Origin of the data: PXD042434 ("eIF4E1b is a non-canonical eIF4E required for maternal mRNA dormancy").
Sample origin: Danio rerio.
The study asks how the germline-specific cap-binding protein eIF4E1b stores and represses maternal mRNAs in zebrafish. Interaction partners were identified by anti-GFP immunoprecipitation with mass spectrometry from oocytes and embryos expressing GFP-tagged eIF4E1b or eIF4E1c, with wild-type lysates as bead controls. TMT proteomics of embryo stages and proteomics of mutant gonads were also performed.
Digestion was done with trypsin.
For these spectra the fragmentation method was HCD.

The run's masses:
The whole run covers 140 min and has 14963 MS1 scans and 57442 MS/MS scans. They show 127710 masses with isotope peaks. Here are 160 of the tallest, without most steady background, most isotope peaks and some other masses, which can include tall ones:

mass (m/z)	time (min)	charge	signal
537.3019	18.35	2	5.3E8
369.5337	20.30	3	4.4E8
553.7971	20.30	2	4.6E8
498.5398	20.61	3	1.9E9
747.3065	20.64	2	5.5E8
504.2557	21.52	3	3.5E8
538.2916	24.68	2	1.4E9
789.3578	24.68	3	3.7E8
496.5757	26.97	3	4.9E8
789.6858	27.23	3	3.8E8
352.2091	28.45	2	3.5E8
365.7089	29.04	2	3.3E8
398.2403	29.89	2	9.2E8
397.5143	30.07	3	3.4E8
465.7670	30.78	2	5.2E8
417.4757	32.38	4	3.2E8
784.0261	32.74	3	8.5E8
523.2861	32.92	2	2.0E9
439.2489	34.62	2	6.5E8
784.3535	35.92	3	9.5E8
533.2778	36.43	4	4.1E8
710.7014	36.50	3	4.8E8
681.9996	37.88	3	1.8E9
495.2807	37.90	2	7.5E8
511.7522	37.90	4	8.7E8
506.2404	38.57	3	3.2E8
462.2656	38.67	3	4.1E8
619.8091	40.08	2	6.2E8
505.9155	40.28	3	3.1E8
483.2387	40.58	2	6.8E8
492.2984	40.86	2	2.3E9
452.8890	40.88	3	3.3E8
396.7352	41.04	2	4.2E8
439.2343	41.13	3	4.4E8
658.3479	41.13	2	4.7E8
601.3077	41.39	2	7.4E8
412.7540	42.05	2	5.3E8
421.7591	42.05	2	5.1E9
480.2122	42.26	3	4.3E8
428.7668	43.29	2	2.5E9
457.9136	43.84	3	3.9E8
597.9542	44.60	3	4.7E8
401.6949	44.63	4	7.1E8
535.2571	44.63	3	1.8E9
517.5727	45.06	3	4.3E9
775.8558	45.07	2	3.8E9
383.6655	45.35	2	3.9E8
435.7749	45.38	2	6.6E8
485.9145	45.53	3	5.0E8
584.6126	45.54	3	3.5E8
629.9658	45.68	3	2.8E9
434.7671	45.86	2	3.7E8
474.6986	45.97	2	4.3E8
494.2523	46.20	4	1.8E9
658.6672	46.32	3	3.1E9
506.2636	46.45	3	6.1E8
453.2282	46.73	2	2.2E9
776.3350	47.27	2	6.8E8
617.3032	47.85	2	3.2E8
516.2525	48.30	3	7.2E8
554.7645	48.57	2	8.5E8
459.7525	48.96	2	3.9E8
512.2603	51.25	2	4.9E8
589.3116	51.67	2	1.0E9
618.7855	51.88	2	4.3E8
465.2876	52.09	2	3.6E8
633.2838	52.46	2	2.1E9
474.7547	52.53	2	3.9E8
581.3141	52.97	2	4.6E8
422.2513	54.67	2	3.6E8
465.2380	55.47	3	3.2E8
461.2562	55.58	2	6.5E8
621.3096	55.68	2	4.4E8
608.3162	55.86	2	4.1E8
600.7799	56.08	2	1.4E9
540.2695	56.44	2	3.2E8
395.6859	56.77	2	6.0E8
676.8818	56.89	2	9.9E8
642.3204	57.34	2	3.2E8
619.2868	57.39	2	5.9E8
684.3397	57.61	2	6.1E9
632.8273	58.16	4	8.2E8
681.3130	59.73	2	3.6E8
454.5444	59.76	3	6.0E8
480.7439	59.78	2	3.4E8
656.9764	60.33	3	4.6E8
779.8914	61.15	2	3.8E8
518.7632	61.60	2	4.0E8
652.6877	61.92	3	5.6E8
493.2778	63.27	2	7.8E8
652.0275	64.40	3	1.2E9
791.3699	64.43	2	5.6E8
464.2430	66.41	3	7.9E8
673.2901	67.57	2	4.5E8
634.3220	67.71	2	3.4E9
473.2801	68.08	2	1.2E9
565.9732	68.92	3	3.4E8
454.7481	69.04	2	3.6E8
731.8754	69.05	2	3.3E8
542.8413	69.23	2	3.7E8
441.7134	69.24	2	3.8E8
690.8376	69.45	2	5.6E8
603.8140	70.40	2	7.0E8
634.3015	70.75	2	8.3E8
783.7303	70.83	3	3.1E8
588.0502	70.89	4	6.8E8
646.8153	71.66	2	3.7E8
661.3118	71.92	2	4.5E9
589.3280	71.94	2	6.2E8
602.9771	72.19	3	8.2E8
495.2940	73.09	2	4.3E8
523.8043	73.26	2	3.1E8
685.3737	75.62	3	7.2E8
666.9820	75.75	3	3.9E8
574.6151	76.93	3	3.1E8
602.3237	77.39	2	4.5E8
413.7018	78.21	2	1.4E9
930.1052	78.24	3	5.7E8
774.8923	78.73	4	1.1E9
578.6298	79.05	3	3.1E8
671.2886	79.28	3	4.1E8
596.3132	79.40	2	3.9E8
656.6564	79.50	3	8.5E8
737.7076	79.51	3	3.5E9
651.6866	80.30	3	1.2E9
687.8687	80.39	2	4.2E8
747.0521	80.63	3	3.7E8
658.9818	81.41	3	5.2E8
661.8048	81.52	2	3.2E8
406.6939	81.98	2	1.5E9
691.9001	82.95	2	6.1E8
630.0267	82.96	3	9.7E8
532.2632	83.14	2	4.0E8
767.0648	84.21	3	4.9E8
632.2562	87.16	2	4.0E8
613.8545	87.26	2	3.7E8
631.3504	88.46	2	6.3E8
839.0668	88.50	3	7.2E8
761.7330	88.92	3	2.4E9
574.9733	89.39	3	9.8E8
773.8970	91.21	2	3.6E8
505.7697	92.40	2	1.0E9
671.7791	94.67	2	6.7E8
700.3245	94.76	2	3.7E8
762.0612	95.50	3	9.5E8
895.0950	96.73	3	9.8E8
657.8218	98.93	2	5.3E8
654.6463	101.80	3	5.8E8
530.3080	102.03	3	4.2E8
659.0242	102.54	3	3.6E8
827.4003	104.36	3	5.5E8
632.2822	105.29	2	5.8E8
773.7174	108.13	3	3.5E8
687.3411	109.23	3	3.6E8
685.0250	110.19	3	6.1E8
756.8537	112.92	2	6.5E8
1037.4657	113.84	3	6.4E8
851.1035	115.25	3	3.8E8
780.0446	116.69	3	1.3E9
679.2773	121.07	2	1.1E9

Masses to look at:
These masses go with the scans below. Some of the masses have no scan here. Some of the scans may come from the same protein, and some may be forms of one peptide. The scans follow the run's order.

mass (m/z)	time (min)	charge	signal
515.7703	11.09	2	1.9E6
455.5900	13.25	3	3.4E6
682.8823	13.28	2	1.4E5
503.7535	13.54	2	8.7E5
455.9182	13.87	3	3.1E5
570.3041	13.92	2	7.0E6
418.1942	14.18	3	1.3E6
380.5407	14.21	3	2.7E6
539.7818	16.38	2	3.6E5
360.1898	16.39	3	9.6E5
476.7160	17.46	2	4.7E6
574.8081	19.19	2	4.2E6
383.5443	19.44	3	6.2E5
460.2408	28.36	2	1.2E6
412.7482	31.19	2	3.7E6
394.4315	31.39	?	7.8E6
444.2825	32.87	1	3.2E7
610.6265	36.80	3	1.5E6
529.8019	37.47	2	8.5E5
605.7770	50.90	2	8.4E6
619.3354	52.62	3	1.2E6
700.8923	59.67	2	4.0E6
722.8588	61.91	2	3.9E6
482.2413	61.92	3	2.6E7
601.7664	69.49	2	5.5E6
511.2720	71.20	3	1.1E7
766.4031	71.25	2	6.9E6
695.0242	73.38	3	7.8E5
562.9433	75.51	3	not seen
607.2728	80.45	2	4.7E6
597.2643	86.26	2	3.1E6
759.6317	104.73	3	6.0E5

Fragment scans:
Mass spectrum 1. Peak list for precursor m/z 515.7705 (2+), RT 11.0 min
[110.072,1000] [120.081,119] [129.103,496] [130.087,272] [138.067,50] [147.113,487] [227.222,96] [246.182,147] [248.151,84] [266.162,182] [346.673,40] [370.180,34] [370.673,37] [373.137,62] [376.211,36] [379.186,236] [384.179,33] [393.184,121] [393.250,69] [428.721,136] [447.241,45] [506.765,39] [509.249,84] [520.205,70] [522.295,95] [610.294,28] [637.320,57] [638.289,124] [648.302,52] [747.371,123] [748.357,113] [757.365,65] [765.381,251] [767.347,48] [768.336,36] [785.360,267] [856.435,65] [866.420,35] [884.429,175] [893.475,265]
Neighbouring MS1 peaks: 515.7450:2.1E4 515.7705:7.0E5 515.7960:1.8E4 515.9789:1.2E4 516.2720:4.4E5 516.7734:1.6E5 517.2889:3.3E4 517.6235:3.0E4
Best hit: HKQDEFVK - 99%
Fragment assignments: imm(H) = 110.072, imm(F) = 120.081, y1-H2O = 129.103, y1-NH3 = 130.087, y1 = 147.113, y2 = 246.182, b2-H2O = 248.151, b2 = 266.162, internal QDE = 373.137, b3-H2O = 376.211, b6-H2O++ = 384.179, b6++ = 393.184, y3 = 393.250, y7++ = 447.241, precursor-H2O++ = 506.765, b4 = 509.249, internal QDEF = 520.205, y4 = 522.295, a5 = 610.294, y5 = 637.320, b5 = 638.289, y6-H2O = 747.371, y6-NH3 = 748.357, a6 = 757.365, y6 = 765.381, b6-H2O = 767.347, b6-NH3 = 768.336, b6 = 785.360, a7 = 856.435, b7-H2O = 866.420, b7 = 884.429, y7 = 893.475

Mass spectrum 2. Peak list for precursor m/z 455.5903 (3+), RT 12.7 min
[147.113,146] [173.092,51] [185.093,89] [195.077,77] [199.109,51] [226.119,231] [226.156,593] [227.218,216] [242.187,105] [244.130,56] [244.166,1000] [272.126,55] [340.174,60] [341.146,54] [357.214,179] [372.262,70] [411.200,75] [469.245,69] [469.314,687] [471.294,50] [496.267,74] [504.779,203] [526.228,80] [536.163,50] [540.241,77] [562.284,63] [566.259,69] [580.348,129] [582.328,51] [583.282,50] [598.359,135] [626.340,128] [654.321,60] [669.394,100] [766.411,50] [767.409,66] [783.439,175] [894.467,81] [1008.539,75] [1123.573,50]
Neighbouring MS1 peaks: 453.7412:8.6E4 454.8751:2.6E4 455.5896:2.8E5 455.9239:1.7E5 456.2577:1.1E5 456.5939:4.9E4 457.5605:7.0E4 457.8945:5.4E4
Best hit: IKDPQNAEPKPK - 99%
Fragment assignments: y1 = 147.113, internal PQ = 226.119, y2-H2O = 226.156, b2 = 242.187, internal KD = 244.130, y2 = 244.166, b6-NH3++ = 340.174, internal DPQ = 341.146, b3 = 357.214, y3 = 372.262, internal PQNA = 411.200, internal KDPQ = 469.245, y4 = 469.314, y9-NH3++ = 496.267, y9++ = 504.779, internal PQNAE = 540.241, y5-H2O = 580.348, b5 = 582.328, y5 = 598.359, y11++ = 626.340, y6 = 669.394, y7-NH3 = 766.411, b7 = 767.409, y7 = 783.439, y8-NH3 = 894.467, y10 = 1123.573

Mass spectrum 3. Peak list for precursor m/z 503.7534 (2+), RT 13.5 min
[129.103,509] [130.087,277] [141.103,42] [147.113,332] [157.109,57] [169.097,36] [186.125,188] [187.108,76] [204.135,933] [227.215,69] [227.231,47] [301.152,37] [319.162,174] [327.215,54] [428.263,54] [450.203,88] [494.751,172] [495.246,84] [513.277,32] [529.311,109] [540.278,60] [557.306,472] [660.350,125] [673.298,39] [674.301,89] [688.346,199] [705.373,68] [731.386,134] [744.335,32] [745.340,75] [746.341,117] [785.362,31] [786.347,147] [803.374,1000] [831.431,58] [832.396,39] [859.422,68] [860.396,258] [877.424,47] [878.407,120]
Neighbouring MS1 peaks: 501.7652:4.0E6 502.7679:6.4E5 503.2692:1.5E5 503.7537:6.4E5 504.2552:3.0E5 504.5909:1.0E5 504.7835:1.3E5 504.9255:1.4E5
Best hit: IERASMDGK - 80%
Fragment assignments: y1-H2O = 129.103, y1-NH3 = 130.087, y1 = 147.113, y2-H2O = 186.125, y2-NH3 = 187.108, y2 = 204.135, y3-H2O = 301.152, y3 = 319.162, y4 = 450.203, precursor-H2O++ = 494.751, precursor-NH3++ = 495.246, a5 = 529.311, b5-NH3 = 540.278, b5 = 557.306, a6 = 660.350, b6 = 688.346, b7-H2O = 785.362, b7-NH3 = 786.347, b7 = 803.374, a8 = 832.396, b8 = 860.396

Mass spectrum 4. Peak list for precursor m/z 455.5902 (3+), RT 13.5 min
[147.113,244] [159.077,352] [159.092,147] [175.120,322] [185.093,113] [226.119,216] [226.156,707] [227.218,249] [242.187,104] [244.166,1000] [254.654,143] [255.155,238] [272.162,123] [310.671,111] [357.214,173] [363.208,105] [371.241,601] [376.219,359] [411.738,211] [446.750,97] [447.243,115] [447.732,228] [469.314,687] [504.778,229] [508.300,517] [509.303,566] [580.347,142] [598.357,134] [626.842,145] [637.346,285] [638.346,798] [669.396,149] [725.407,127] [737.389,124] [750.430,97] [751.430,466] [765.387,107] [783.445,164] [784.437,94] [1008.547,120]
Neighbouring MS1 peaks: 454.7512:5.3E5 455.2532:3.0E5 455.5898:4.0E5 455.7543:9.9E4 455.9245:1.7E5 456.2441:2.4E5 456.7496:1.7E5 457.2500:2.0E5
The same precursor as scan 2. The peaks in common include that scan's b3, y1, y2, y4, y5, y6, y7 and y9++.
Best hit: IKDPQNAEPKPK - 99%
Fragment assignments: y1 = 147.113, y2-H2O = 226.156, b2 = 242.187, y2 = 244.166, b3 = 357.214, y8-H2O++ = 447.243, y4 = 469.314, y9++ = 504.778, y5-H2O = 580.347, y5 = 598.357, y6 = 669.396, y7 = 783.445, y9 = 1008.547
Probably mixed in: SAIEHPVR (2+, m/z 454.75): b2 = 159.077, y1 = 175.120, b3 = 272.162, y3 = 371.241, y4 = 508.300, y5 = 637.346, y6 = 750.430

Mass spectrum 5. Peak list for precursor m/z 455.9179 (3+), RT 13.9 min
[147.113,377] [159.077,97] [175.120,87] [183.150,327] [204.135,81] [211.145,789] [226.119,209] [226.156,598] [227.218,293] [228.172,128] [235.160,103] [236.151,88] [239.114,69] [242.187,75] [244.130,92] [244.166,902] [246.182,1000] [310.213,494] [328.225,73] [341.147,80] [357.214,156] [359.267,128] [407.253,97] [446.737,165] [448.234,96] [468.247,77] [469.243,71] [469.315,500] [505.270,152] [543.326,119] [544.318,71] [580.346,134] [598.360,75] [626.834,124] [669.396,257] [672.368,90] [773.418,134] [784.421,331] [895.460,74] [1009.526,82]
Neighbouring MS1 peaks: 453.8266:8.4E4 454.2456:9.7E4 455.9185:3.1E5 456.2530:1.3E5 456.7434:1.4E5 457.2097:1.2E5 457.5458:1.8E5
Relative to scan 2, the neutral mass is about 0.98 Da heavier. Shared peaks include scan 2's b2, b3, y1, y2, y4, y5 and y6. Shifted by that mass, divided by the ion's charge: scan 2's y7 to 784.421, y9++ to 505.270, y11++ to 626.834.
Best hit: IKDPQN(deam)AEPKPK - 98%
Fragment assignments: y1 = 147.113, y2-H2O = 226.156, y4++ = 235.160, b2 = 242.187, y2 = 244.166, internal DPQ = 341.147, b3 = 357.214, y8-NH3++ = 448.234, internal KDPQ = 469.243, y4 = 469.315, y9++ = 505.270, y5-H2O = 580.346, y5 = 598.360, y11++ = 626.834, y6 = 669.396, y7 = 784.421, y8-NH3 = 895.460, y9 = 1009.526

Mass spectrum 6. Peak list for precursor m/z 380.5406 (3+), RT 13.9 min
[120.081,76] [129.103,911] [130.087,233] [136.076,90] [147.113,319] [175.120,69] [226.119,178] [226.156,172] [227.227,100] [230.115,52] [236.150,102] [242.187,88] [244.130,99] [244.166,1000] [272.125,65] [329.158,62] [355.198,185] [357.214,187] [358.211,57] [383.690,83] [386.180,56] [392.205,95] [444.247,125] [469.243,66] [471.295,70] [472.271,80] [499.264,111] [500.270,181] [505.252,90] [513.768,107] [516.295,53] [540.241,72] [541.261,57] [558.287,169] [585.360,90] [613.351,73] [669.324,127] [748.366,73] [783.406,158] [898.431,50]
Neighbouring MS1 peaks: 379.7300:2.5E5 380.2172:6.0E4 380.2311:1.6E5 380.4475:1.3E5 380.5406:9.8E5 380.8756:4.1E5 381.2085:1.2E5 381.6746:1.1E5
Relative to scan 4, this peptide measures about 225.15 Da lighter. The peaks in common include scan 4's b2, b3, y1 and y2. Moved by the same mass, divided by the ion's charge: scan 4's y6 to 444.247 (y4 here), y7 to 558.287 (y5 here), y9 to 783.406 (y7 here), y9++ to 392.205 (y7++ here).
Best hit: IKDPQNAEPK - 99%
Fragment assignments: y1-H2O = 129.103, y1-NH3 = 130.087, y1 = 147.113, internal PQ = 226.119, y2-H2O = 226.156, b2 = 242.187, internal KD = 244.130, y2 = 244.166, y3-H2O = 355.198, b3 = 357.214, y7-NH3++ = 383.690, y7++ = 392.205, y4 = 444.247, internal KDPQ = 469.243, y9-NH3++ = 505.252, y9++ = 513.768, internal PQNAE = 540.241, y5-NH3 = 541.261, y5 = 558.287, y6-NH3 = 669.324, y7 = 783.406, y8 = 898.431

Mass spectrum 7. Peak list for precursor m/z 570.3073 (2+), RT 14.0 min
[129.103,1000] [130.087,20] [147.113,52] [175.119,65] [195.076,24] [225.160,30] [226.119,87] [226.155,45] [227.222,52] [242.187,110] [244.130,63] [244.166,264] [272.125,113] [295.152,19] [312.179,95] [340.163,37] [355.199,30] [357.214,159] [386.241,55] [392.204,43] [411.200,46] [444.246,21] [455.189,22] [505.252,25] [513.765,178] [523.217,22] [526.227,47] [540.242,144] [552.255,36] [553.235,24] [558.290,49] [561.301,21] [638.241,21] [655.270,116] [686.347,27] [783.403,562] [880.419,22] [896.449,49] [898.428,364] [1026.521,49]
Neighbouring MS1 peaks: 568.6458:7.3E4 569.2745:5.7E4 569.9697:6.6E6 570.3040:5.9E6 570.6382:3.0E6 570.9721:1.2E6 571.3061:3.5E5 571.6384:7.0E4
The same neutral mass as scan 6, in a different charge state and at about the same time. Recurring here: that scan's y1, y2, y4, y5, y7, y7++, y8 and y9++.
Best hit: IKDPQNAEPK - 99%
Fragment assignments: y1-H2O = 129.103, y1-NH3 = 130.087, y1 = 147.113, b2-NH3 = 225.160, internal PQ = 226.119, y2-H2O = 226.155, b2 = 242.187, internal KD = 244.130, y2 = 244.166, internal PQN = 340.163, y3-H2O = 355.199, b3 = 357.214, y7++ = 392.204, internal PQNA = 411.200, y4 = 444.246, internal DPQN = 455.189, y9-NH3++ = 505.252, y9++ = 513.765, internal PQNAE = 540.242, y5 = 558.290, precursor-H2O++ = 561.301, y6 = 686.347, y7 = 783.403, y8-H2O = 880.419, b8 = 896.449, y8 = 898.428, y9 = 1026.521

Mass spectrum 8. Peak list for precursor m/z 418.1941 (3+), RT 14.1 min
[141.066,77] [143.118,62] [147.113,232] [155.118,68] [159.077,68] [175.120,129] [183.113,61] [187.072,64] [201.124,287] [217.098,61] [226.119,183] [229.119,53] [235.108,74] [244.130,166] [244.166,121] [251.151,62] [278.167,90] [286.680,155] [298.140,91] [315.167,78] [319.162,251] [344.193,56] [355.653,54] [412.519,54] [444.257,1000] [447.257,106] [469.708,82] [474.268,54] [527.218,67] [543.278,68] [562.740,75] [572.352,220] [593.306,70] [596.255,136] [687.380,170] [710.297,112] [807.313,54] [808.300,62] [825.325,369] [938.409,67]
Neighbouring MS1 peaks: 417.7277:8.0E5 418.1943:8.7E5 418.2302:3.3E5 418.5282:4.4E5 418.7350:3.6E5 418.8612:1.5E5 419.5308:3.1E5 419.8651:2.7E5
Best hit: KADIDNC[+45.9877]KGDK - 90%
Fragment assignments: y1 = 147.113, internal AD-CO = 159.077, b2-NH3 = 183.113, internal AD = 187.072, internal DI-CO = 201.124, internal DI = 229.119, y2-H2O = 244.130, b3-NH3 = 298.140, b3 = 315.167, y3 = 319.162, y6++ = 355.653, precursor-NH3+++ = 412.519, y4 = 447.257, y8++ = 469.708, y9++ = 527.218, b5 = 543.278, y10++ = 562.740, y5 = 596.255, y6 = 710.297, y7-H2O = 807.313, y7-NH3 = 808.300, y7 = 825.325, y8 = 938.409

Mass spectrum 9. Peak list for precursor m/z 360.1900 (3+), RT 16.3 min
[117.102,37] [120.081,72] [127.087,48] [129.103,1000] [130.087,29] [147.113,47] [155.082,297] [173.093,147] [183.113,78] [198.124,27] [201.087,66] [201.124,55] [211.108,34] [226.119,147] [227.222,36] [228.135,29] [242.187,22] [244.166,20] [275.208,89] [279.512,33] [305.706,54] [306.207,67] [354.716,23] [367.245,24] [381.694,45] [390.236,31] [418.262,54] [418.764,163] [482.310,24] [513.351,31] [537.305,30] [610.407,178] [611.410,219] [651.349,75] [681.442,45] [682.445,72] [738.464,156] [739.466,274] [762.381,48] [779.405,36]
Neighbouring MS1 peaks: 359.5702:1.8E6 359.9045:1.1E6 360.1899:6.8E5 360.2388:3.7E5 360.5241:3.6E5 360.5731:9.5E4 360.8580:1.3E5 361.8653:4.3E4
Best hit: AEVQNFDKK - 99%
Fragment assignments: imm(F) = 120.081, y1-H2O = 129.103, y1-NH3 = 130.087, y1 = 147.113, a2 = 173.093, b2 = 201.087, y2 = 275.208, y6-NH3++ = 381.694, y3 = 390.236, y4 = 537.305, y5 = 651.349, y6-NH3 = 762.381, y6 = 779.405
Probably mixed in: LKPGAPLRPK (3+, m/z 359.57): b2 = 242.187, y2 = 244.166, y4 = 513.351, y5 = 610.407, y6 = 681.442, y7 = 738.464

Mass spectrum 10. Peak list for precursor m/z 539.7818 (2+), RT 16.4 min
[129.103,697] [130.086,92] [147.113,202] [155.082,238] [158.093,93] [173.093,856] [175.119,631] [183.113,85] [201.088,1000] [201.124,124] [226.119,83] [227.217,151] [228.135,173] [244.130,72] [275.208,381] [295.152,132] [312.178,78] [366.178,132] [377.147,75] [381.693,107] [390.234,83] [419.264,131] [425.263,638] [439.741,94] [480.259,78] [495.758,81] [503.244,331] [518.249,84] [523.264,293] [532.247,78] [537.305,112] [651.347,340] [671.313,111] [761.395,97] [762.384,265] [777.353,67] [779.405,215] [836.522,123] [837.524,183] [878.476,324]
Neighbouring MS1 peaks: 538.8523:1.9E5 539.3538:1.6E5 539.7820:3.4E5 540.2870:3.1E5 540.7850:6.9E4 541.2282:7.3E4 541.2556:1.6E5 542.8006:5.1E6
Same neutral mass as scan 9, at another charge and at about the same time. Shared peaks include that scan's b2, y1, y2, y3, y4, y5 and y6.
Best hit: AEVQNFDKK - 99%
Fragment assignments: y1-H2O = 129.103, y1-NH3 = 130.086, y1 = 147.113, a2 = 173.093, b2 = 201.088, internal VQ = 228.135, internal DK = 244.130, y2 = 275.208, internal NFD = 377.147, y6-NH3++ = 381.693, y3 = 390.234, y7++ = 439.741, y4 = 537.305, y5 = 651.347, b6-H2O = 671.313, y6-H2O = 761.395, y6-NH3 = 762.384, y6 = 779.405, y7 = 878.476

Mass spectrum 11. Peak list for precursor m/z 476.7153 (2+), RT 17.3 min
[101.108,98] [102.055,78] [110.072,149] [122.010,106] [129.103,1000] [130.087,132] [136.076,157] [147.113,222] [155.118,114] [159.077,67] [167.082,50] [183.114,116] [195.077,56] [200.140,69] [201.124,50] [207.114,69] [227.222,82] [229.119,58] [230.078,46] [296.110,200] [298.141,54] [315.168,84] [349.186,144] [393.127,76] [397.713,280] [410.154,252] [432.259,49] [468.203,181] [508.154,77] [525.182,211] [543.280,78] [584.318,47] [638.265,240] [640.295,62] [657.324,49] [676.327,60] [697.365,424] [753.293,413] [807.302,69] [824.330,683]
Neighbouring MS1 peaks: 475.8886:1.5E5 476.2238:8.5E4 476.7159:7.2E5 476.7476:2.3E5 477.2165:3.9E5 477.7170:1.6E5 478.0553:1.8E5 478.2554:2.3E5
Compared with scan 8, this peptide measures about 300.14 Da lighter. Shared peaks include that scan's b3, b5 and y1. Moved by the same mass: scan 8's y5 to 296.110 (y2 here), y6 to 410.154 (y3 here), y7 to 525.182 (y4 here), y8 to 638.265 (y5 here).
Best hit: KADIDNC[+45.9877]K - 90%
Fragment assignments: a1 = 101.108, y1-H2O = 129.103, y1-NH3 = 130.087, y1 = 147.113, b2-NH3 = 183.114, b2 = 200.140, internal DI-CO = 201.124, internal DI = 229.119, internal DN = 230.078, y2 = 296.110, b3-NH3 = 298.141, b3 = 315.168, y3-NH3 = 393.127, y3 = 410.154, precursor-NH3++ = 468.203, y4-NH3 = 508.154, y4 = 525.182, b5 = 543.280, y5 = 638.265, b6-NH3 = 640.295, b6 = 657.324, y6 = 753.293, y7-NH3 = 807.302, y7 = 824.330

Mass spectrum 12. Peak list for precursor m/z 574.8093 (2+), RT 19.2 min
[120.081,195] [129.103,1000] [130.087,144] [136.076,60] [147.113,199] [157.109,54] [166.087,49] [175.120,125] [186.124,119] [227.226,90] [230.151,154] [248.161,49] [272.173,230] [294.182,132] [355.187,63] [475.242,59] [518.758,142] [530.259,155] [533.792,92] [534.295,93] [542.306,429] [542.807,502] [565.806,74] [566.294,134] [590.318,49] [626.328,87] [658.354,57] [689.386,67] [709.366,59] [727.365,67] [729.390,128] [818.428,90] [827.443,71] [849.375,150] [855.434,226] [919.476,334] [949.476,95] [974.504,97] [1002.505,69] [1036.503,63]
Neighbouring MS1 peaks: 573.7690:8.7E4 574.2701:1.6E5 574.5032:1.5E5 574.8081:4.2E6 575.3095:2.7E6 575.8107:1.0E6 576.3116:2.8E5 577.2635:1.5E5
Best hit: TKTEVDNLTK - 90% / RPETAATQFK - 5%
More than one sequence is compatible with the scan.
Fragment assignments for the leading candidate: y1-H2O = 129.103, y1-NH3 = 130.087, y1 = 147.113, b2 = 230.151, y2 = 248.161, precursor-H2O++ = 565.806, y5 = 590.318, y6 = 689.386, y7 = 818.428, y8 = 919.476, b9 = 1002.505

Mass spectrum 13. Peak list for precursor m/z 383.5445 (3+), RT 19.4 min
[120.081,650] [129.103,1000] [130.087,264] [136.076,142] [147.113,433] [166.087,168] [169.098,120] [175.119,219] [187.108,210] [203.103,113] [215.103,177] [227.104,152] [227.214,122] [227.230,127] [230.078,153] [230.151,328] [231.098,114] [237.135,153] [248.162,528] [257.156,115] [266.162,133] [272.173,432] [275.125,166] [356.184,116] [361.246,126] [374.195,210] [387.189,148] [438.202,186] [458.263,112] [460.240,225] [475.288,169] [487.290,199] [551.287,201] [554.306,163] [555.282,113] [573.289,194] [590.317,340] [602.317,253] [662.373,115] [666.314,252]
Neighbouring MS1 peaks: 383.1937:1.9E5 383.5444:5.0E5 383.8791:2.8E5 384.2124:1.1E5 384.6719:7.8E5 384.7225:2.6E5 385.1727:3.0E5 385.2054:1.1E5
Same neutral mass as scan 12, at another charge and at about the same time. Recurring here: that scan's b2, y1, y2 and y5.
Best hit: TKTEVDNLTK - 99%
Fragment assignments: y1-H2O = 129.103, y1-NH3 = 130.087, y1 = 147.113, b2 = 230.151, y2 = 248.162, y3 = 361.246, y4-NH3 = 458.263, b4 = 460.240, y4 = 475.288, y5-NH3 = 573.289, y5 = 590.317

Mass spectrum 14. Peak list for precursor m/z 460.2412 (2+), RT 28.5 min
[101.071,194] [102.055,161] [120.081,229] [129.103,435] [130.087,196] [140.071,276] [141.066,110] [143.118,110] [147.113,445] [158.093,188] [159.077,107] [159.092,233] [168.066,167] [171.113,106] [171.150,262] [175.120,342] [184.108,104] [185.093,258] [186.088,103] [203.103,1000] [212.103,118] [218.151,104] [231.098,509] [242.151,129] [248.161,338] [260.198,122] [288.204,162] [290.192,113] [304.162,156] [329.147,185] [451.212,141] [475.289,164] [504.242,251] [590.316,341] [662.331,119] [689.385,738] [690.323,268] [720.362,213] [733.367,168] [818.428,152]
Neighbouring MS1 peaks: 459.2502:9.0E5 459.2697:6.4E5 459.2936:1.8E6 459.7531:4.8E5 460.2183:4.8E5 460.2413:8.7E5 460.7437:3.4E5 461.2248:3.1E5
Against scan 12, the neutral mass is about 229.14 Da lighter. Recurring here: scan 12's y1, y2, y5, y6 and y7.
Best hit: TEVDNLTK - 98%
Fragment assignments: imm(E) = 102.055, y1-H2O = 129.103, y1-NH3 = 130.087, y1 = 147.113, a2 = 203.103, b2 = 231.098, y2 = 248.161, internal VDN = 329.147, y4 = 475.289, y5 = 590.316, y6 = 689.385, y7 = 818.428

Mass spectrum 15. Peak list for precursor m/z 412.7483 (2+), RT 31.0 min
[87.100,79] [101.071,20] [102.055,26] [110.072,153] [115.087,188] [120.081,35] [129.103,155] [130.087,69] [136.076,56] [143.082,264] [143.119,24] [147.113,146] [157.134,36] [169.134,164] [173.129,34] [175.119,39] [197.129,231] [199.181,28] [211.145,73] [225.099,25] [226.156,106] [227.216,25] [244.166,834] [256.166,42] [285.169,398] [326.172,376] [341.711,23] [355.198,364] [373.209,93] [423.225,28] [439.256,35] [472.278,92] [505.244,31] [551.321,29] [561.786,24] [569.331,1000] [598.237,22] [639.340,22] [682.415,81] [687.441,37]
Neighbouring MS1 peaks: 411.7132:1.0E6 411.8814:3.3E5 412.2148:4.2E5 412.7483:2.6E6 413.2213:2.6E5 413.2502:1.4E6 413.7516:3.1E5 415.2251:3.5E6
Best hit: AAIPVEPK - 99%
Fragment assignments: imm(E) = 102.055, a2 = 115.087, y1-H2O = 129.103, y1-NH3 = 130.087, b2 = 143.082, y1 = 147.113, internal PV-CO = 169.134, internal PV = 197.129, internal IP = 211.145, y2-H2O = 226.156, y2 = 244.166, b3 = 256.166, y5++ = 285.169, internal PVE = 326.172, y6++ = 341.711, y3-H2O = 355.198, y3 = 373.209, internal PVEP = 423.225, internal IPVE = 439.256, y4 = 472.278, y5-H2O = 551.321, y5 = 569.331, y6 = 682.415

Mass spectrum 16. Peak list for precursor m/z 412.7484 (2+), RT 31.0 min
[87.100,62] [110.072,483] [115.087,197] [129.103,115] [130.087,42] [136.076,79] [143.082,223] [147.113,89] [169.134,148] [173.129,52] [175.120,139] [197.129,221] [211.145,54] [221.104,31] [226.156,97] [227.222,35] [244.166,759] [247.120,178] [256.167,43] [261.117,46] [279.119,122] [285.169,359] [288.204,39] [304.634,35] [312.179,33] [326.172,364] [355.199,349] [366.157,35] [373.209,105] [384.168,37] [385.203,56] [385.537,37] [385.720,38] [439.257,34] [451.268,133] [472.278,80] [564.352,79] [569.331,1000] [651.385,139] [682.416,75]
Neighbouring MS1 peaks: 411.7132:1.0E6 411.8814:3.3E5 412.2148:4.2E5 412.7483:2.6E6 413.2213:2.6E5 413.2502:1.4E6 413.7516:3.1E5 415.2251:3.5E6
The same precursor as scan 15 and at about the same time. Shared peaks include that scan's b3, y1, y2, y3, y4, y5, y5++ and y6.
Best hit: AAIPVEPK - 99%
Fragment assignments: a2 = 115.087, y1-H2O = 129.103, y1-NH3 = 130.087, b2 = 143.082, y1 = 147.113, internal PV-CO = 169.134, internal PV = 197.129, internal IP = 211.145, y2-H2O = 226.156, y2 = 244.166, b3 = 256.167, y5++ = 285.169, internal PVE = 326.172, y3-H2O = 355.199, y3 = 373.209, internal IPVE = 439.257, y4 = 472.278, y5 = 569.331, y6 = 682.416

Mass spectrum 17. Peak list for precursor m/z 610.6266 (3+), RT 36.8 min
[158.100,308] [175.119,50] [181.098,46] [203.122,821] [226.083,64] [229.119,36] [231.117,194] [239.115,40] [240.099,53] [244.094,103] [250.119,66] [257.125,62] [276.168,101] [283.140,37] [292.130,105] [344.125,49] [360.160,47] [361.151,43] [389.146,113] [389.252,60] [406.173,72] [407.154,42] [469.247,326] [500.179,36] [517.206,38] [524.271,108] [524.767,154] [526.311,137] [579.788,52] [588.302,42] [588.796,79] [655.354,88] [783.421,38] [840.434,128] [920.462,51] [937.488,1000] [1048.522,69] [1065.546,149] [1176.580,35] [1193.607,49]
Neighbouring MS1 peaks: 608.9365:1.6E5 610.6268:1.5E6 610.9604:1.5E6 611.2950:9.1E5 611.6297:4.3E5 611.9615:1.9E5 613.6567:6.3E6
Best hit: MVENYQQPGQEHITR - 99%
Fragment assignments: y1 = 175.119, a2 = 203.122, internal EN-H2O = 226.083, internal VE = 229.119, b2 = 231.117, internal EN = 244.094, internal QQ = 257.125, y2 = 276.168, internal QPG = 283.140, internal YQ = 292.130, b3 = 360.160, internal ENY-H2O = 389.146, y3 = 389.252, internal NYQ = 406.173, internal ENY = 407.154, y8++ = 469.247, y9-H2O++ = 524.271, y9-NH3++ = 524.767, y4 = 526.311, y10-H2O++ = 588.302, y10-NH3++ = 588.796, y5 = 655.354, y7 = 840.434, y8-NH3 = 920.462, y8 = 937.488, y9-NH3 = 1048.522, y9 = 1065.546, y10-NH3 = 1176.580, y10 = 1193.607

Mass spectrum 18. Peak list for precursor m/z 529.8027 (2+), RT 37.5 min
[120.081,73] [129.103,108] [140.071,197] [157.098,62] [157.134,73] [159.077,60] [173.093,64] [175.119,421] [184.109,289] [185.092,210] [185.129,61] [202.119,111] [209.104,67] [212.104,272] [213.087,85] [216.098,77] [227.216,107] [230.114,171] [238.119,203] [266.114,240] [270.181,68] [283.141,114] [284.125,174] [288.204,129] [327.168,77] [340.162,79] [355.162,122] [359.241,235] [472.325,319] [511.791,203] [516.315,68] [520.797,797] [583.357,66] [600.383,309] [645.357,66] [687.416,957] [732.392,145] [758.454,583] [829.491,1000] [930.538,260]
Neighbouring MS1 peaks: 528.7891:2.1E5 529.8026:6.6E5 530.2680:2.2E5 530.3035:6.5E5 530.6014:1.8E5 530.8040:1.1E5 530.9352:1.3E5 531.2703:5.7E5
Best hit: QTAASQLAIR - 99%
Fragment assignments: internal LA-CO = 157.134, internal AS = 159.077, internal TA = 173.093, y1 = 175.119, internal LA = 185.129, a2 = 202.119, b2-H2O = 212.104, b2-NH3 = 213.087, internal SQ = 216.098, b2 = 230.114, b3-H2O = 283.141, b3-NH3 = 284.125, y2 = 288.204, b4-NH3 = 355.162, y3 = 359.241, y4 = 472.325, precursor-H2O++ = 520.797, y5-NH3 = 583.357, y5 = 600.383, y6 = 687.416, y7 = 758.454, y8 = 829.491, y9 = 930.538

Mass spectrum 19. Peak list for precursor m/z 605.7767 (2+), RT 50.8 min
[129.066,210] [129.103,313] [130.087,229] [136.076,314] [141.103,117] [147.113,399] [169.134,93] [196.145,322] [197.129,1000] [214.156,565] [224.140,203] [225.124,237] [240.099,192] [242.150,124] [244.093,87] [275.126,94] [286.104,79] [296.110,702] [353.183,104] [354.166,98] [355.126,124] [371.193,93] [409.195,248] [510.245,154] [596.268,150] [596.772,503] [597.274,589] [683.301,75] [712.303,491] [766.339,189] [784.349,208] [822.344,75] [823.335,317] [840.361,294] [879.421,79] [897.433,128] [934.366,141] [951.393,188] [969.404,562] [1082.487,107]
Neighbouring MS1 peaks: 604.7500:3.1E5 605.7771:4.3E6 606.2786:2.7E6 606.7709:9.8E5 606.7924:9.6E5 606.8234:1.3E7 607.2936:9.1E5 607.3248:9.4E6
Best hit: QLEQDSTLC[+45.9877]K - 90%
Fragment assignments: y1-H2O = 129.103, y1-NH3 = 130.087, y1 = 147.113, a2 = 214.156, b2-H2O = 224.140, b2-NH3 = 225.124, b2 = 242.150, internal QD = 244.093, y2 = 296.110, b3-H2O = 353.183, b3-NH3 = 354.166, b3 = 371.193, y3 = 409.195, y4 = 510.245, b5-H2O = 596.268, precursor-H2O++ = 596.772, y5 = 597.274, b6-H2O = 683.301, y6 = 712.303, b7-H2O = 784.349, y7-H2O = 822.344, y7-NH3 = 823.335, y7 = 840.361, b8-H2O = 897.433, y8-H2O = 951.393, y8 = 969.404, y9 = 1082.487

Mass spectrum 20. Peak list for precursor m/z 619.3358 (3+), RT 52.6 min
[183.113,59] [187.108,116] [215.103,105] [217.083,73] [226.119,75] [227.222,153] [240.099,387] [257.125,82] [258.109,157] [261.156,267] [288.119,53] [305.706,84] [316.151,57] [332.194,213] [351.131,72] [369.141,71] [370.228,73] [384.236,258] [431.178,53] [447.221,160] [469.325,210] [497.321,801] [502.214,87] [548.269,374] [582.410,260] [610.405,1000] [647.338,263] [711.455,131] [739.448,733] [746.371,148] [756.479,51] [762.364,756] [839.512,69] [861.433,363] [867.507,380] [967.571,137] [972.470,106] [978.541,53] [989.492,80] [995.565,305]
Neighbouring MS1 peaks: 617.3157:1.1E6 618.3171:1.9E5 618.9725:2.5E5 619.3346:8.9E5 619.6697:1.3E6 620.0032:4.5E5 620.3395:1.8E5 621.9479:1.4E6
Best hit: RVQLIEQQVDVTDANK - 99%
Fragment assignments: internal VD-CO = 187.108, internal VD = 215.103, internal TD = 217.083, internal EQ-H2O = 240.099, internal QQ = 257.125, internal EQ = 258.109, y2 = 261.156, internal TDA = 288.119, b5++ = 305.706, internal DVT = 316.151, y3 = 332.194, b6++ = 370.228, b3 = 384.236, internal DVTD = 431.178, y4 = 447.221, a4 = 469.325, b4 = 497.321, y5 = 548.269, a5 = 582.410, b5 = 610.405, y6 = 647.338, a6 = 711.455, b6 = 739.448, y7 = 762.364, a7 = 839.512, y8 = 861.433, b7 = 867.507, a8 = 967.571, y9-NH3 = 972.470, b8-NH3 = 978.541, y9 = 989.492, b8 = 995.565

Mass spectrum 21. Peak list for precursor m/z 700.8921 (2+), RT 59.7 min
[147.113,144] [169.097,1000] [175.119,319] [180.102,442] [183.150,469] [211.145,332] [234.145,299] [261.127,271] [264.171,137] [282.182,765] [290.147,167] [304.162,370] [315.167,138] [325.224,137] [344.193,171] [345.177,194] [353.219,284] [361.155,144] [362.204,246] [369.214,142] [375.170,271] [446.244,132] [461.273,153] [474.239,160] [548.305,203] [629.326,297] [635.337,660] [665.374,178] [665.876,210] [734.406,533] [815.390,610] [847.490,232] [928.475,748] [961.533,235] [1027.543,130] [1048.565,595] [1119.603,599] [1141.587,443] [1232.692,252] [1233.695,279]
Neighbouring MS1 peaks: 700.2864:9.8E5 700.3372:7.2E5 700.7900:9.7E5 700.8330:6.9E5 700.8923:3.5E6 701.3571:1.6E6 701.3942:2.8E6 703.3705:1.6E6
Best hit: APLASNLVSSVQSK - 99%
Fragment assignments: y1 = 147.113, b2 = 169.097, internal PL-CO = 183.150, internal PL = 211.145, y2 = 234.145, b3-H2O = 264.171, b3 = 282.182, internal SNL = 315.167, a4 = 325.224, y3-H2O = 344.193, y3-NH3 = 345.177, b4 = 353.219, y3 = 362.204, internal PLAS = 369.214, y4 = 461.273, y5 = 548.305, y6 = 635.337, y13++ = 665.374, y13++ iso1 = 665.876, y7 = 734.406, y8 = 847.490, y9 = 961.533, y10 = 1048.565, y11 = 1119.603, y12 = 1232.692, y12 iso1 = 1233.695

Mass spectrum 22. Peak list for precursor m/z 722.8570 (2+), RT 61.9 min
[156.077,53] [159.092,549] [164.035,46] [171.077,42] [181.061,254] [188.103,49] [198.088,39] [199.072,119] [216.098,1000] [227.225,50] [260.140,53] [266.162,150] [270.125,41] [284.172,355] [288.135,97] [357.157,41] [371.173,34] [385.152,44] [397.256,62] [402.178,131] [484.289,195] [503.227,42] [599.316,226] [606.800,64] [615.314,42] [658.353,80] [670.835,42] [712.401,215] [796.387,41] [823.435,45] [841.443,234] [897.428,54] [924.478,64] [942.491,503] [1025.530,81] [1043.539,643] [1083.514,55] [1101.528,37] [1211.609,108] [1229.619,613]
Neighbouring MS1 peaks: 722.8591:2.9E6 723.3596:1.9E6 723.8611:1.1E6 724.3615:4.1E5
Best hit: SQWTTEIDSLHK - 99%
Fragment assignments: imm(W) = 159.092, a2 = 188.103, b2-H2O = 198.088, b2-NH3 = 199.072, b2 = 216.098, internal WT-CO = 260.140, y2-H2O = 266.162, internal WT-H2O = 270.125, y2 = 284.172, internal WT = 288.135, b3-NH3 = 385.152, y3 = 397.256, b3 = 402.178, y4 = 484.289, b4 = 503.227, y5 = 599.316, y10-NH3++ = 606.800, y10++ = 615.314, y11-NH3++ = 670.835, y6 = 712.401, y7-H2O = 823.435, y7 = 841.443, y8-H2O = 924.478, y8 = 942.491, y9-H2O = 1025.530, y9 = 1043.539, y10-H2O = 1211.609, y10 = 1229.619

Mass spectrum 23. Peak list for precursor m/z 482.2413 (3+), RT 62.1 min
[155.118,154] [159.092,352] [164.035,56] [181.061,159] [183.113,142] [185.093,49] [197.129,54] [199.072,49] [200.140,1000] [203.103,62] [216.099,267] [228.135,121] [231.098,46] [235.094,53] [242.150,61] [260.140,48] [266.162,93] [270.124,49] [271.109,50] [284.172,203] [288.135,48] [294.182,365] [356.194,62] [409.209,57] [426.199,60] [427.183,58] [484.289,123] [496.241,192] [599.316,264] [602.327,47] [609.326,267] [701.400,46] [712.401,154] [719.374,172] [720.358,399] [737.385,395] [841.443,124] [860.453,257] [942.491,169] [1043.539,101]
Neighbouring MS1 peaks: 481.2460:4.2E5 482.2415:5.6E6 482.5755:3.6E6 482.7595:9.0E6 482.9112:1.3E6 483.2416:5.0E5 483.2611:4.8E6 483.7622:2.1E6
Same neutral mass as scan 22, in a different charge state and at about the same time. Shared peaks include scan 22's b2, y2, y4, y5, y6, y7, y8 and y9.
Best hit: SQWTTEIDSLHK - 99%
Fragment assignments: imm(W) = 159.092, b2-NH3 = 199.072, b2 = 216.099, y2-H2O = 266.162, y2 = 284.172, y4 = 484.289, y5 = 599.316, y6 = 712.401, y7 = 841.443, y8 = 942.491, y9 = 1043.539

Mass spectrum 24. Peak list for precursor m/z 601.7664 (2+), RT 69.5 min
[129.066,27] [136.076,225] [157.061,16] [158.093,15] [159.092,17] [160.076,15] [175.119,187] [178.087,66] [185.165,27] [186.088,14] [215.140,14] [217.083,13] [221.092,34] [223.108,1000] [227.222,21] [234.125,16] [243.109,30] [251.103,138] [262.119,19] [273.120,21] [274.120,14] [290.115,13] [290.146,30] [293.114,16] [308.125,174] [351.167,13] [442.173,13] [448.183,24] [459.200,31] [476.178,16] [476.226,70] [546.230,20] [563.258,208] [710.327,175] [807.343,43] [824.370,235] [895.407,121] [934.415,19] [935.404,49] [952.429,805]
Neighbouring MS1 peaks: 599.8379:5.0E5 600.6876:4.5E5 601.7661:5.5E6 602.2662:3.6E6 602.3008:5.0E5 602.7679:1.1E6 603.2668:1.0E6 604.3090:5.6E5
Best hit: SYGANFSWDR - 99%
Fragment assignments: internal GA = 129.066, imm(Y) = 136.076, y1-NH3 = 158.093, imm(W) = 159.092, y1 = 175.119, internal AN = 186.088, internal YG = 221.092, a2 = 223.108, internal NF-CO = 234.125, internal GAN = 243.109, b2 = 251.103, internal NF = 262.119, y2-NH3 = 273.120, internal SW = 274.120, b3-H2O = 290.115, y2 = 290.146, b3 = 308.125, y3-NH3 = 459.200, b5-NH3 = 476.178, y3 = 476.226, y4-NH3 = 546.230, y4 = 563.258, y5 = 710.327, y6-NH3 = 807.343, y6 = 824.370, y7 = 895.407, y8-H2O = 934.415, y8-NH3 = 935.404, y8 = 952.429

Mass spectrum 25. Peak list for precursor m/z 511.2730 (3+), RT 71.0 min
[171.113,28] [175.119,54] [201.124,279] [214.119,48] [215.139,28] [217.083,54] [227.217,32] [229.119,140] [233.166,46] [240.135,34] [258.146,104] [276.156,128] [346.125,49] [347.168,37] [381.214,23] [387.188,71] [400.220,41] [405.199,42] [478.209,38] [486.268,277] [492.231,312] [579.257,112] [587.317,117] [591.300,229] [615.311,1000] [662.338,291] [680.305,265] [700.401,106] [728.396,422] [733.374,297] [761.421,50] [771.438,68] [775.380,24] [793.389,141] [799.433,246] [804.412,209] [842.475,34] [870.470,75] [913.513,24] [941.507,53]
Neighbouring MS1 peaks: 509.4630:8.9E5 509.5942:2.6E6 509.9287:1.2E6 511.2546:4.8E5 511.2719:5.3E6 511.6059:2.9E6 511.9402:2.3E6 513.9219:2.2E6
Best hit: RLTDEIAAAVSEEK - 99%
Fragment assignments: internal AV = 171.113, internal AAA = 214.119, internal LT = 215.139, internal TD = 217.083, y2-H2O = 258.146, y2 = 276.156, internal TDE = 346.125, y3-H2O = 387.188, b7++ = 400.220, y3 = 405.199, b4 = 486.268, y4 = 492.231, a5 = 587.317, y5 = 591.300, b5 = 615.311, y6 = 662.338, a6 = 700.401, b6 = 728.396, y7 = 733.374, a7 = 771.438, b7 = 799.433, y8 = 804.412, a8 = 842.475, b8 = 870.470, a9 = 913.513, b9 = 941.507
Probably mixed in: DLLTTMGDR (2+, m/z 511.25): y1 = 175.119, b2 = 229.119, y3 = 347.168, y4 = 478.209, y5 = 579.257, y6 = 680.305, y7 = 793.389

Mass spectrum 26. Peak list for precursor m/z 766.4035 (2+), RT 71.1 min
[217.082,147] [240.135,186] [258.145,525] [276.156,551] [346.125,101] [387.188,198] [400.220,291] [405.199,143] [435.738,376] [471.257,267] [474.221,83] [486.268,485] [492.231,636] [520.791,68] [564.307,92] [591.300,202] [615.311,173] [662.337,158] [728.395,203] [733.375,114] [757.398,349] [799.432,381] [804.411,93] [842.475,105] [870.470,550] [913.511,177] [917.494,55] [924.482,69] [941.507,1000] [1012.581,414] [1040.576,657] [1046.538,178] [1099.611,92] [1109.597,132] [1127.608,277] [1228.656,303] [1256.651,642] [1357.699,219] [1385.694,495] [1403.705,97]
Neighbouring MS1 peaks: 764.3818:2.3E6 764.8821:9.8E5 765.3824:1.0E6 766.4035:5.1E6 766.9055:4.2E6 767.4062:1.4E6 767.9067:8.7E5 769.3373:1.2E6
The same neutral mass as scan 25, in a different charge state and at about the same time. Recurring here: scan 25's b9, y2, y3, y4, y5, y6, y7 and y8.
Best hit: RLTDEIAAAVSEEK - 99%
Fragment assignments: internal TD = 217.082, y2-H2O = 258.145, y2 = 276.156, internal TDE = 346.125, y3-H2O = 387.188, b7++ = 400.220, y3 = 405.199, b8++ = 435.738, b9++ = 471.257, y4-H2O = 474.221, b4 = 486.268, y4 = 492.231, b10++ = 520.791, b11++ = 564.307, y5 = 591.300, b5 = 615.311, y6 = 662.337, b6 = 728.395, y7 = 733.375, precursor-H2O++ = 757.398, b7 = 799.432, y8 = 804.411, a8 = 842.475, b8 = 870.470, a9 = 913.511, y9 = 917.494, b9-NH3 = 924.482, b9 = 941.507, a10 = 1012.581, b10 = 1040.576, y10 = 1046.538, a11 = 1099.611, b11-H2O = 1109.597, b11 = 1127.608, a12 = 1228.656, b12 = 1256.651, y13-H2O = 1357.699, b13 = 1385.694

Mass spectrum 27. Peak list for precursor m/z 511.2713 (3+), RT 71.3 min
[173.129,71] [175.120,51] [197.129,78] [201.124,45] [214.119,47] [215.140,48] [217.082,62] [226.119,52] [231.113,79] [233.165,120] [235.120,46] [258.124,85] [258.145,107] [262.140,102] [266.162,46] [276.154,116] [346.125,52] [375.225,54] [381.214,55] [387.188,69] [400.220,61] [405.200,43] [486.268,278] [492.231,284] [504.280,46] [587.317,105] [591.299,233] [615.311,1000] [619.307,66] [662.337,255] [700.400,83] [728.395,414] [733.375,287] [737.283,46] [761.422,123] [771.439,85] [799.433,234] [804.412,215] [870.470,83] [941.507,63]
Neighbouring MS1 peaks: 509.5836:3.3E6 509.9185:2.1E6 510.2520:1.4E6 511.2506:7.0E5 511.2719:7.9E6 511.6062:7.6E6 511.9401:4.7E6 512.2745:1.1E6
Same neutral mass as scan 26, at another charge and at about the same time. Recurring here: scan 26's b9, y2, y3, y4, y5, y6, y7 and y8.
Best hit: RLTDEIAAAVSEEK - 99%
Fragment assignments: internal LT-H2O = 197.129, internal AAA = 214.119, internal LT = 215.140, internal TD = 217.082, y2-H2O = 258.145, y2 = 276.154, internal TDE = 346.125, y3-H2O = 387.188, b7++ = 400.220, y3 = 405.200, b4 = 486.268, y4 = 492.231, a5 = 587.317, y5 = 591.299, b5 = 615.311, y6 = 662.337, a6 = 700.400, b6 = 728.395, y7 = 733.375, a7 = 771.439, b7 = 799.433, y8 = 804.412, b8 = 870.470, b9 = 941.507

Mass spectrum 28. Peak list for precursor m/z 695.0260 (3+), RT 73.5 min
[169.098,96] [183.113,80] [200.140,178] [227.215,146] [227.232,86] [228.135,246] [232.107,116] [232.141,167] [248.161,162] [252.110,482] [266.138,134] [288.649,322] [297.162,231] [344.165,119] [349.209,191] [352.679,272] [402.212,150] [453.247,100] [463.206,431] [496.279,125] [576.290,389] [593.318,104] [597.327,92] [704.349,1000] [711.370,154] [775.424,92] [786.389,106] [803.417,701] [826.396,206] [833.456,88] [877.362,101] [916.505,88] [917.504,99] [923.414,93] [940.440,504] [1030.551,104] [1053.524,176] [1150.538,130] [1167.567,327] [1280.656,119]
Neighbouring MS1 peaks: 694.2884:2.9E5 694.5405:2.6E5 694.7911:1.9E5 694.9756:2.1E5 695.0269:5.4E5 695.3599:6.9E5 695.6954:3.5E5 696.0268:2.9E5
Best hit: HNPNLQVLNLNDNTFTTK - 99%
Fragment assignments: internal NL-CO = 200.140, internal NL = 228.135, b4++ = 232.107, y2 = 248.161, b2 = 252.110, b5++ = 288.649, b6-NH3++ = 344.165, y3 = 349.209, b6++ = 352.679, b7++ = 402.212, internal PNLQ = 453.247, b4 = 463.206, y4 = 496.279, b5 = 576.290, y5 = 597.327, b6 = 704.349, y6 = 711.370, a7 = 775.424, b7-NH3 = 786.389, b7 = 803.417, y7 = 826.396, b8 = 916.505, b8 iso1 = 917.504, y8-NH3 = 923.414, y8 = 940.440, b9 = 1030.551, y9 = 1053.524, y10-NH3 = 1150.538, y10 = 1167.567, y11 = 1280.656

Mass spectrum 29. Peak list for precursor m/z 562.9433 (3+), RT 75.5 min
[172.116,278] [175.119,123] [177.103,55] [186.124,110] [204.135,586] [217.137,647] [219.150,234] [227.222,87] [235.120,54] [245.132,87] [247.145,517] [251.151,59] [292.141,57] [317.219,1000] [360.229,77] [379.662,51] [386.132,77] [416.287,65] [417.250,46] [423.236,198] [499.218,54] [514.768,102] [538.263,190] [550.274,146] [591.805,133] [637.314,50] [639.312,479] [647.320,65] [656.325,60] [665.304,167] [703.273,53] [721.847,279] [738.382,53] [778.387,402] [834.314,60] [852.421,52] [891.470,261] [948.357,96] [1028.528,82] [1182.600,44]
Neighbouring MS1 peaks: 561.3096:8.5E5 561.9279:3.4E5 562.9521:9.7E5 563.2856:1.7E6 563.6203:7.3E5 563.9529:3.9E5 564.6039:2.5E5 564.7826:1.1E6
Best hit: MIMEGPHLLDNNFR - 99%
Fragment assignments: y1 = 175.119, a2 = 217.137, b2 = 245.132, internal GPH = 292.141, y8++ = 514.768, y4 = 550.274, y10++ = 591.805, y11-H2O++ = 647.320, y11++ = 656.325, y5 = 665.304, y12++ = 721.847, y6 = 778.387, y7 = 891.470, y8 = 1028.528, y10 = 1182.600

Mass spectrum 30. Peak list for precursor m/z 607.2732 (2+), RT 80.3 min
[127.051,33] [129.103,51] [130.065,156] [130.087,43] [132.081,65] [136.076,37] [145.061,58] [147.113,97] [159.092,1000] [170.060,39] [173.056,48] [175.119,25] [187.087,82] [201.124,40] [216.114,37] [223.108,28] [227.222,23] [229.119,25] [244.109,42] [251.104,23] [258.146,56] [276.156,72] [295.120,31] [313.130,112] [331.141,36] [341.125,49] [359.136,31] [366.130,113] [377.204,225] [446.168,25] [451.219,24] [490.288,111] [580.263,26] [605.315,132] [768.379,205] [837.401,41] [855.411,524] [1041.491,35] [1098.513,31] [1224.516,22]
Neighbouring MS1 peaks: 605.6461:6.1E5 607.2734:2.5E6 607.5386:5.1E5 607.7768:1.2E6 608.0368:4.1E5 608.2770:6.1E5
Best hit: N(deam)GWSYDITEK - 99%
Fragment assignments: y1-H2O = 129.103, y1-NH3 = 130.087, imm(Y) = 136.076, a2 = 145.061, y1 = 147.113, imm(W) = 159.092, b2 = 173.056, internal DI-CO = 201.124, internal GW-CO = 216.114, internal SY-CO = 223.108, internal DI = 229.119, internal GW = 244.109, internal SY = 251.104, y2-H2O = 258.146, y2 = 276.156, a3 = 331.141, b3-H2O = 341.125, b3 = 359.136, internal SYD = 366.130, y3 = 377.204, b4 = 446.168, y4 = 490.288, y5 = 605.315, y6 = 768.379, y7-H2O = 837.401, y7 = 855.411, y8 = 1041.491, y9 = 1098.513

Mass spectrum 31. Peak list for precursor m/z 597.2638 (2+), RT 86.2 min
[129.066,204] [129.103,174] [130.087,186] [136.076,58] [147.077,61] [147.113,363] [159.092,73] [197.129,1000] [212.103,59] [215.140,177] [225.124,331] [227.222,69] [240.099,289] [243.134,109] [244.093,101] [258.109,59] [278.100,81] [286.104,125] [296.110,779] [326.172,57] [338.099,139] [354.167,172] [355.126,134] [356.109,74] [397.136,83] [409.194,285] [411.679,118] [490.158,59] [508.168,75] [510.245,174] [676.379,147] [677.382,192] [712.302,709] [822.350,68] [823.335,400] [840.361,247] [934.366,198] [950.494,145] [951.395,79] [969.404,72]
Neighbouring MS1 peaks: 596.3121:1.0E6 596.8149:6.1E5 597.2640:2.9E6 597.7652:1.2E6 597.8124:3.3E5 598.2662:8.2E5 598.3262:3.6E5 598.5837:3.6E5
Compared with scan 19, the neutral mass is about 17.03 Da lighter. Shared peaks include scan 19's y1, y2, y3, y4, y6, y7 and y8. Shifted by that mass: scan 19's b2 to 225.124, b3 to 354.167.
Best hit: [-17.0265]-QLEQDSTLC[+45.9877]K - 90%
Fragment assignments: y1-H2O = 129.103, y1-NH3 = 130.087, y1 = 147.113, a2 = 197.129, internal TL = 215.140, b2 = 225.124, internal EQ-H2O = 240.099, internal LE = 243.134, internal QD = 244.093, internal EQ = 258.109, y2-H2O = 278.100, y2 = 296.110, a3 = 326.172, b3 = 354.167, y3 = 409.194, y7-H2O++ = 411.679, y4 = 510.245, y6 = 712.302, y7-H2O = 822.350, y7-NH3 = 823.335, y7 = 840.361, y8-H2O = 951.395, y8 = 969.404

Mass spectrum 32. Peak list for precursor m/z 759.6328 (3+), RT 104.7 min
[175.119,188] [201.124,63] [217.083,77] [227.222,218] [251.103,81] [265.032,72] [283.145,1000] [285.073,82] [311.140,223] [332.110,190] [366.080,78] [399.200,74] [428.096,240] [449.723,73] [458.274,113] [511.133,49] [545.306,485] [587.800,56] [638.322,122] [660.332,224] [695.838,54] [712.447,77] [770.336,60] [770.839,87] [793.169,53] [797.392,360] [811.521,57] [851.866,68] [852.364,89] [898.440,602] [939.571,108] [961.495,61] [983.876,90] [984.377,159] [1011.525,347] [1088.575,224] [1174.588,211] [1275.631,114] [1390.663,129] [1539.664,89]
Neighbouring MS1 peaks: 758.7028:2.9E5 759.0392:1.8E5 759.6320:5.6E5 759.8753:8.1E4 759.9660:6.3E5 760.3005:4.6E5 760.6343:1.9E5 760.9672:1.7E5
Best hit: FYC[+45.9877]DYC[+45.9877]DTYLTHDSPSVR - 90%
Fragment assignments: y1 = 175.119, internal DT = 217.083, internal C[+45.9877]D = 265.032, a2 = 283.145, b2 = 311.140, internal C[+45.9877]DT = 366.080, y7++ = 399.200, internal YC[+45.9877]D = 428.096, y8++ = 449.723, y4 = 458.274, y5 = 545.306, y10++ = 587.800, y11++ = 638.322, y6 = 660.332, y12++ = 695.838, y13++ = 770.336, y13++ iso1 = 770.839, y7 = 797.392, y14++ = 851.866, y14++ iso1 = 852.364, y8 = 898.440, y16++ = 983.876, y16++ iso1 = 984.377, y9 = 1011.525, y10 = 1174.588, y11 = 1275.631, y12 = 1390.663, y13 = 1539.664

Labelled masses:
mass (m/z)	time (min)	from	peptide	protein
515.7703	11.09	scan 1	HKQDEFVK	Uncharacterized protein LOC796019 (A0A8M1NEQ3)
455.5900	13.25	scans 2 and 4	IKDPQNAEPKPK	Uncharacterized protein LOC796019 (A0A8M1NEQ3)
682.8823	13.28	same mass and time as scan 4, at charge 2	IKDPQNAEPKPK	Uncharacterized protein LOC796019 (A0A8M1NEQ3)
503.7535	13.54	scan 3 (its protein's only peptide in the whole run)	IERASMDGK (uncertain)	lrp2a, if the peptide is right (rests on one peptide)
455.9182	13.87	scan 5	IKDPQN(deam)AEPKPK	Uncharacterized protein LOC796019 (A0A8M1NEQ3)
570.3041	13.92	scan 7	IKDPQNAEPK	Uncharacterized protein LOC796019 (A0A8M1NEQ3)
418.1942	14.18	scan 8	KADIDNC[+45.9877]KGDK	Uncharacterized protein LOC796019 (A0A8M1NEQ3)
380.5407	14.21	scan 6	IKDPQNAEPK	Uncharacterized protein LOC796019 (A0A8M1NEQ3)
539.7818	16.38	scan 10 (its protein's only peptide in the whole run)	AEVQNFDKK	tmsb1 (rests on one peptide)
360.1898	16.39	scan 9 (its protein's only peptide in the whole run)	AEVQNFDKK	tmsb1 (rests on one peptide)
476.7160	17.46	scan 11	KADIDNC[+45.9877]K	Uncharacterized protein LOC796019 (A0A8M1NEQ3)
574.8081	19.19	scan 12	TKTEVDNLTK	Uncharacterized protein LOC796019 (A0A8M1NEQ3)
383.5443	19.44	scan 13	TKTEVDNLTK	Uncharacterized protein LOC796019 (A0A8M1NEQ3)
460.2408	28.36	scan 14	TEVDNLTK	Uncharacterized protein LOC796019 (A0A8M1NEQ3)
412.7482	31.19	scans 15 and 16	AAIPVEPK	Uncharacterized protein LOC796019 (A0A8M1NEQ3)
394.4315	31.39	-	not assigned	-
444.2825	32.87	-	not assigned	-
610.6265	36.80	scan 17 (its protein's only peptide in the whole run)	MVENYQQPGQEHITR	cd151 (rests on one peptide)
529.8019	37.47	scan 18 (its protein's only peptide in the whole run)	QTAASQLAIR	mrpl45 (rests on one peptide)
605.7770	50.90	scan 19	QLEQDSTLC[+45.9877]K	Uncharacterized protein LOC796019 (A0A8M1NEQ3)
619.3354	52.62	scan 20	RVQLIEQQVDVTDANK	rangap1b
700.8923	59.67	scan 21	APLASNLVSSVQSK	zp3a.2
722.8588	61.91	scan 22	SQWTTEIDSLHK	Uncharacterized protein LOC796019 (A0A8M1NEQ3)
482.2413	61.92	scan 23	SQWTTEIDSLHK	Uncharacterized protein LOC796019 (A0A8M1NEQ3)
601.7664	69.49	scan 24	SYGANFSWDR	ndufs4
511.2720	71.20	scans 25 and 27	RLTDEIAAAVSEEK	Uncharacterized protein LOC796019 (A0A8M1NEQ3)
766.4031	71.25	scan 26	RLTDEIAAAVSEEK	Uncharacterized protein LOC796019 (A0A8M1NEQ3)
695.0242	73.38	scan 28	HNPNLQVLNLNDNTFTTK	rangap1b
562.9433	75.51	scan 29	MIMEGPHLLDNNFR	zp3a.2
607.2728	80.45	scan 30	N(deam)GWSYDITEK	ndufs4
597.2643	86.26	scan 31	[-17.0265]-QLEQDSTLC[+45.9877]K	Uncharacterized protein LOC796019 (A0A8M1NEQ3)
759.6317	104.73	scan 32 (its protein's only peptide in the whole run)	FYC[+45.9877]DYC[+45.9877]DTYLTHDSPSVR	snrpc (rests on one peptide)

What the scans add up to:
- Scans 1, 2, 4, 5, 6, 7, 8, 11, 12, 13, 14, 15, 16, 19, 22, 23, 25, 26, 27 and 31: 11 peptides of Uncharacterized protein LOC796019 (zgc:174935, A0A8M1NEQ3). These scans cover residues 67-76, 89-99, 101-122, 125-146, 161-172 and 195-202 of its 217 residues.
- Scans 20 and 28: 2 peptides of Ran GTPase-activating protein 1b isoform X1 (rangap1b, A0AC58GW48). These scans cover residues 234-251 and 439-454 of its 578 residues.
- Scans 21 and 29: 2 peptides of Zona pellucida sperm-binding protein 3 (zp3a.2, Q5TYP2). These scans cover residues 30-43 and 60-73 of its 432 residues.
- Scans 24 and 30: 2 peptides of NADH dehydrogenase [ubiquinone] iron-sulfur protein 4, mitochondrial (ndufs4, Q502E4). These scans cover residues 134-143 and 152-161 of its 168 residues.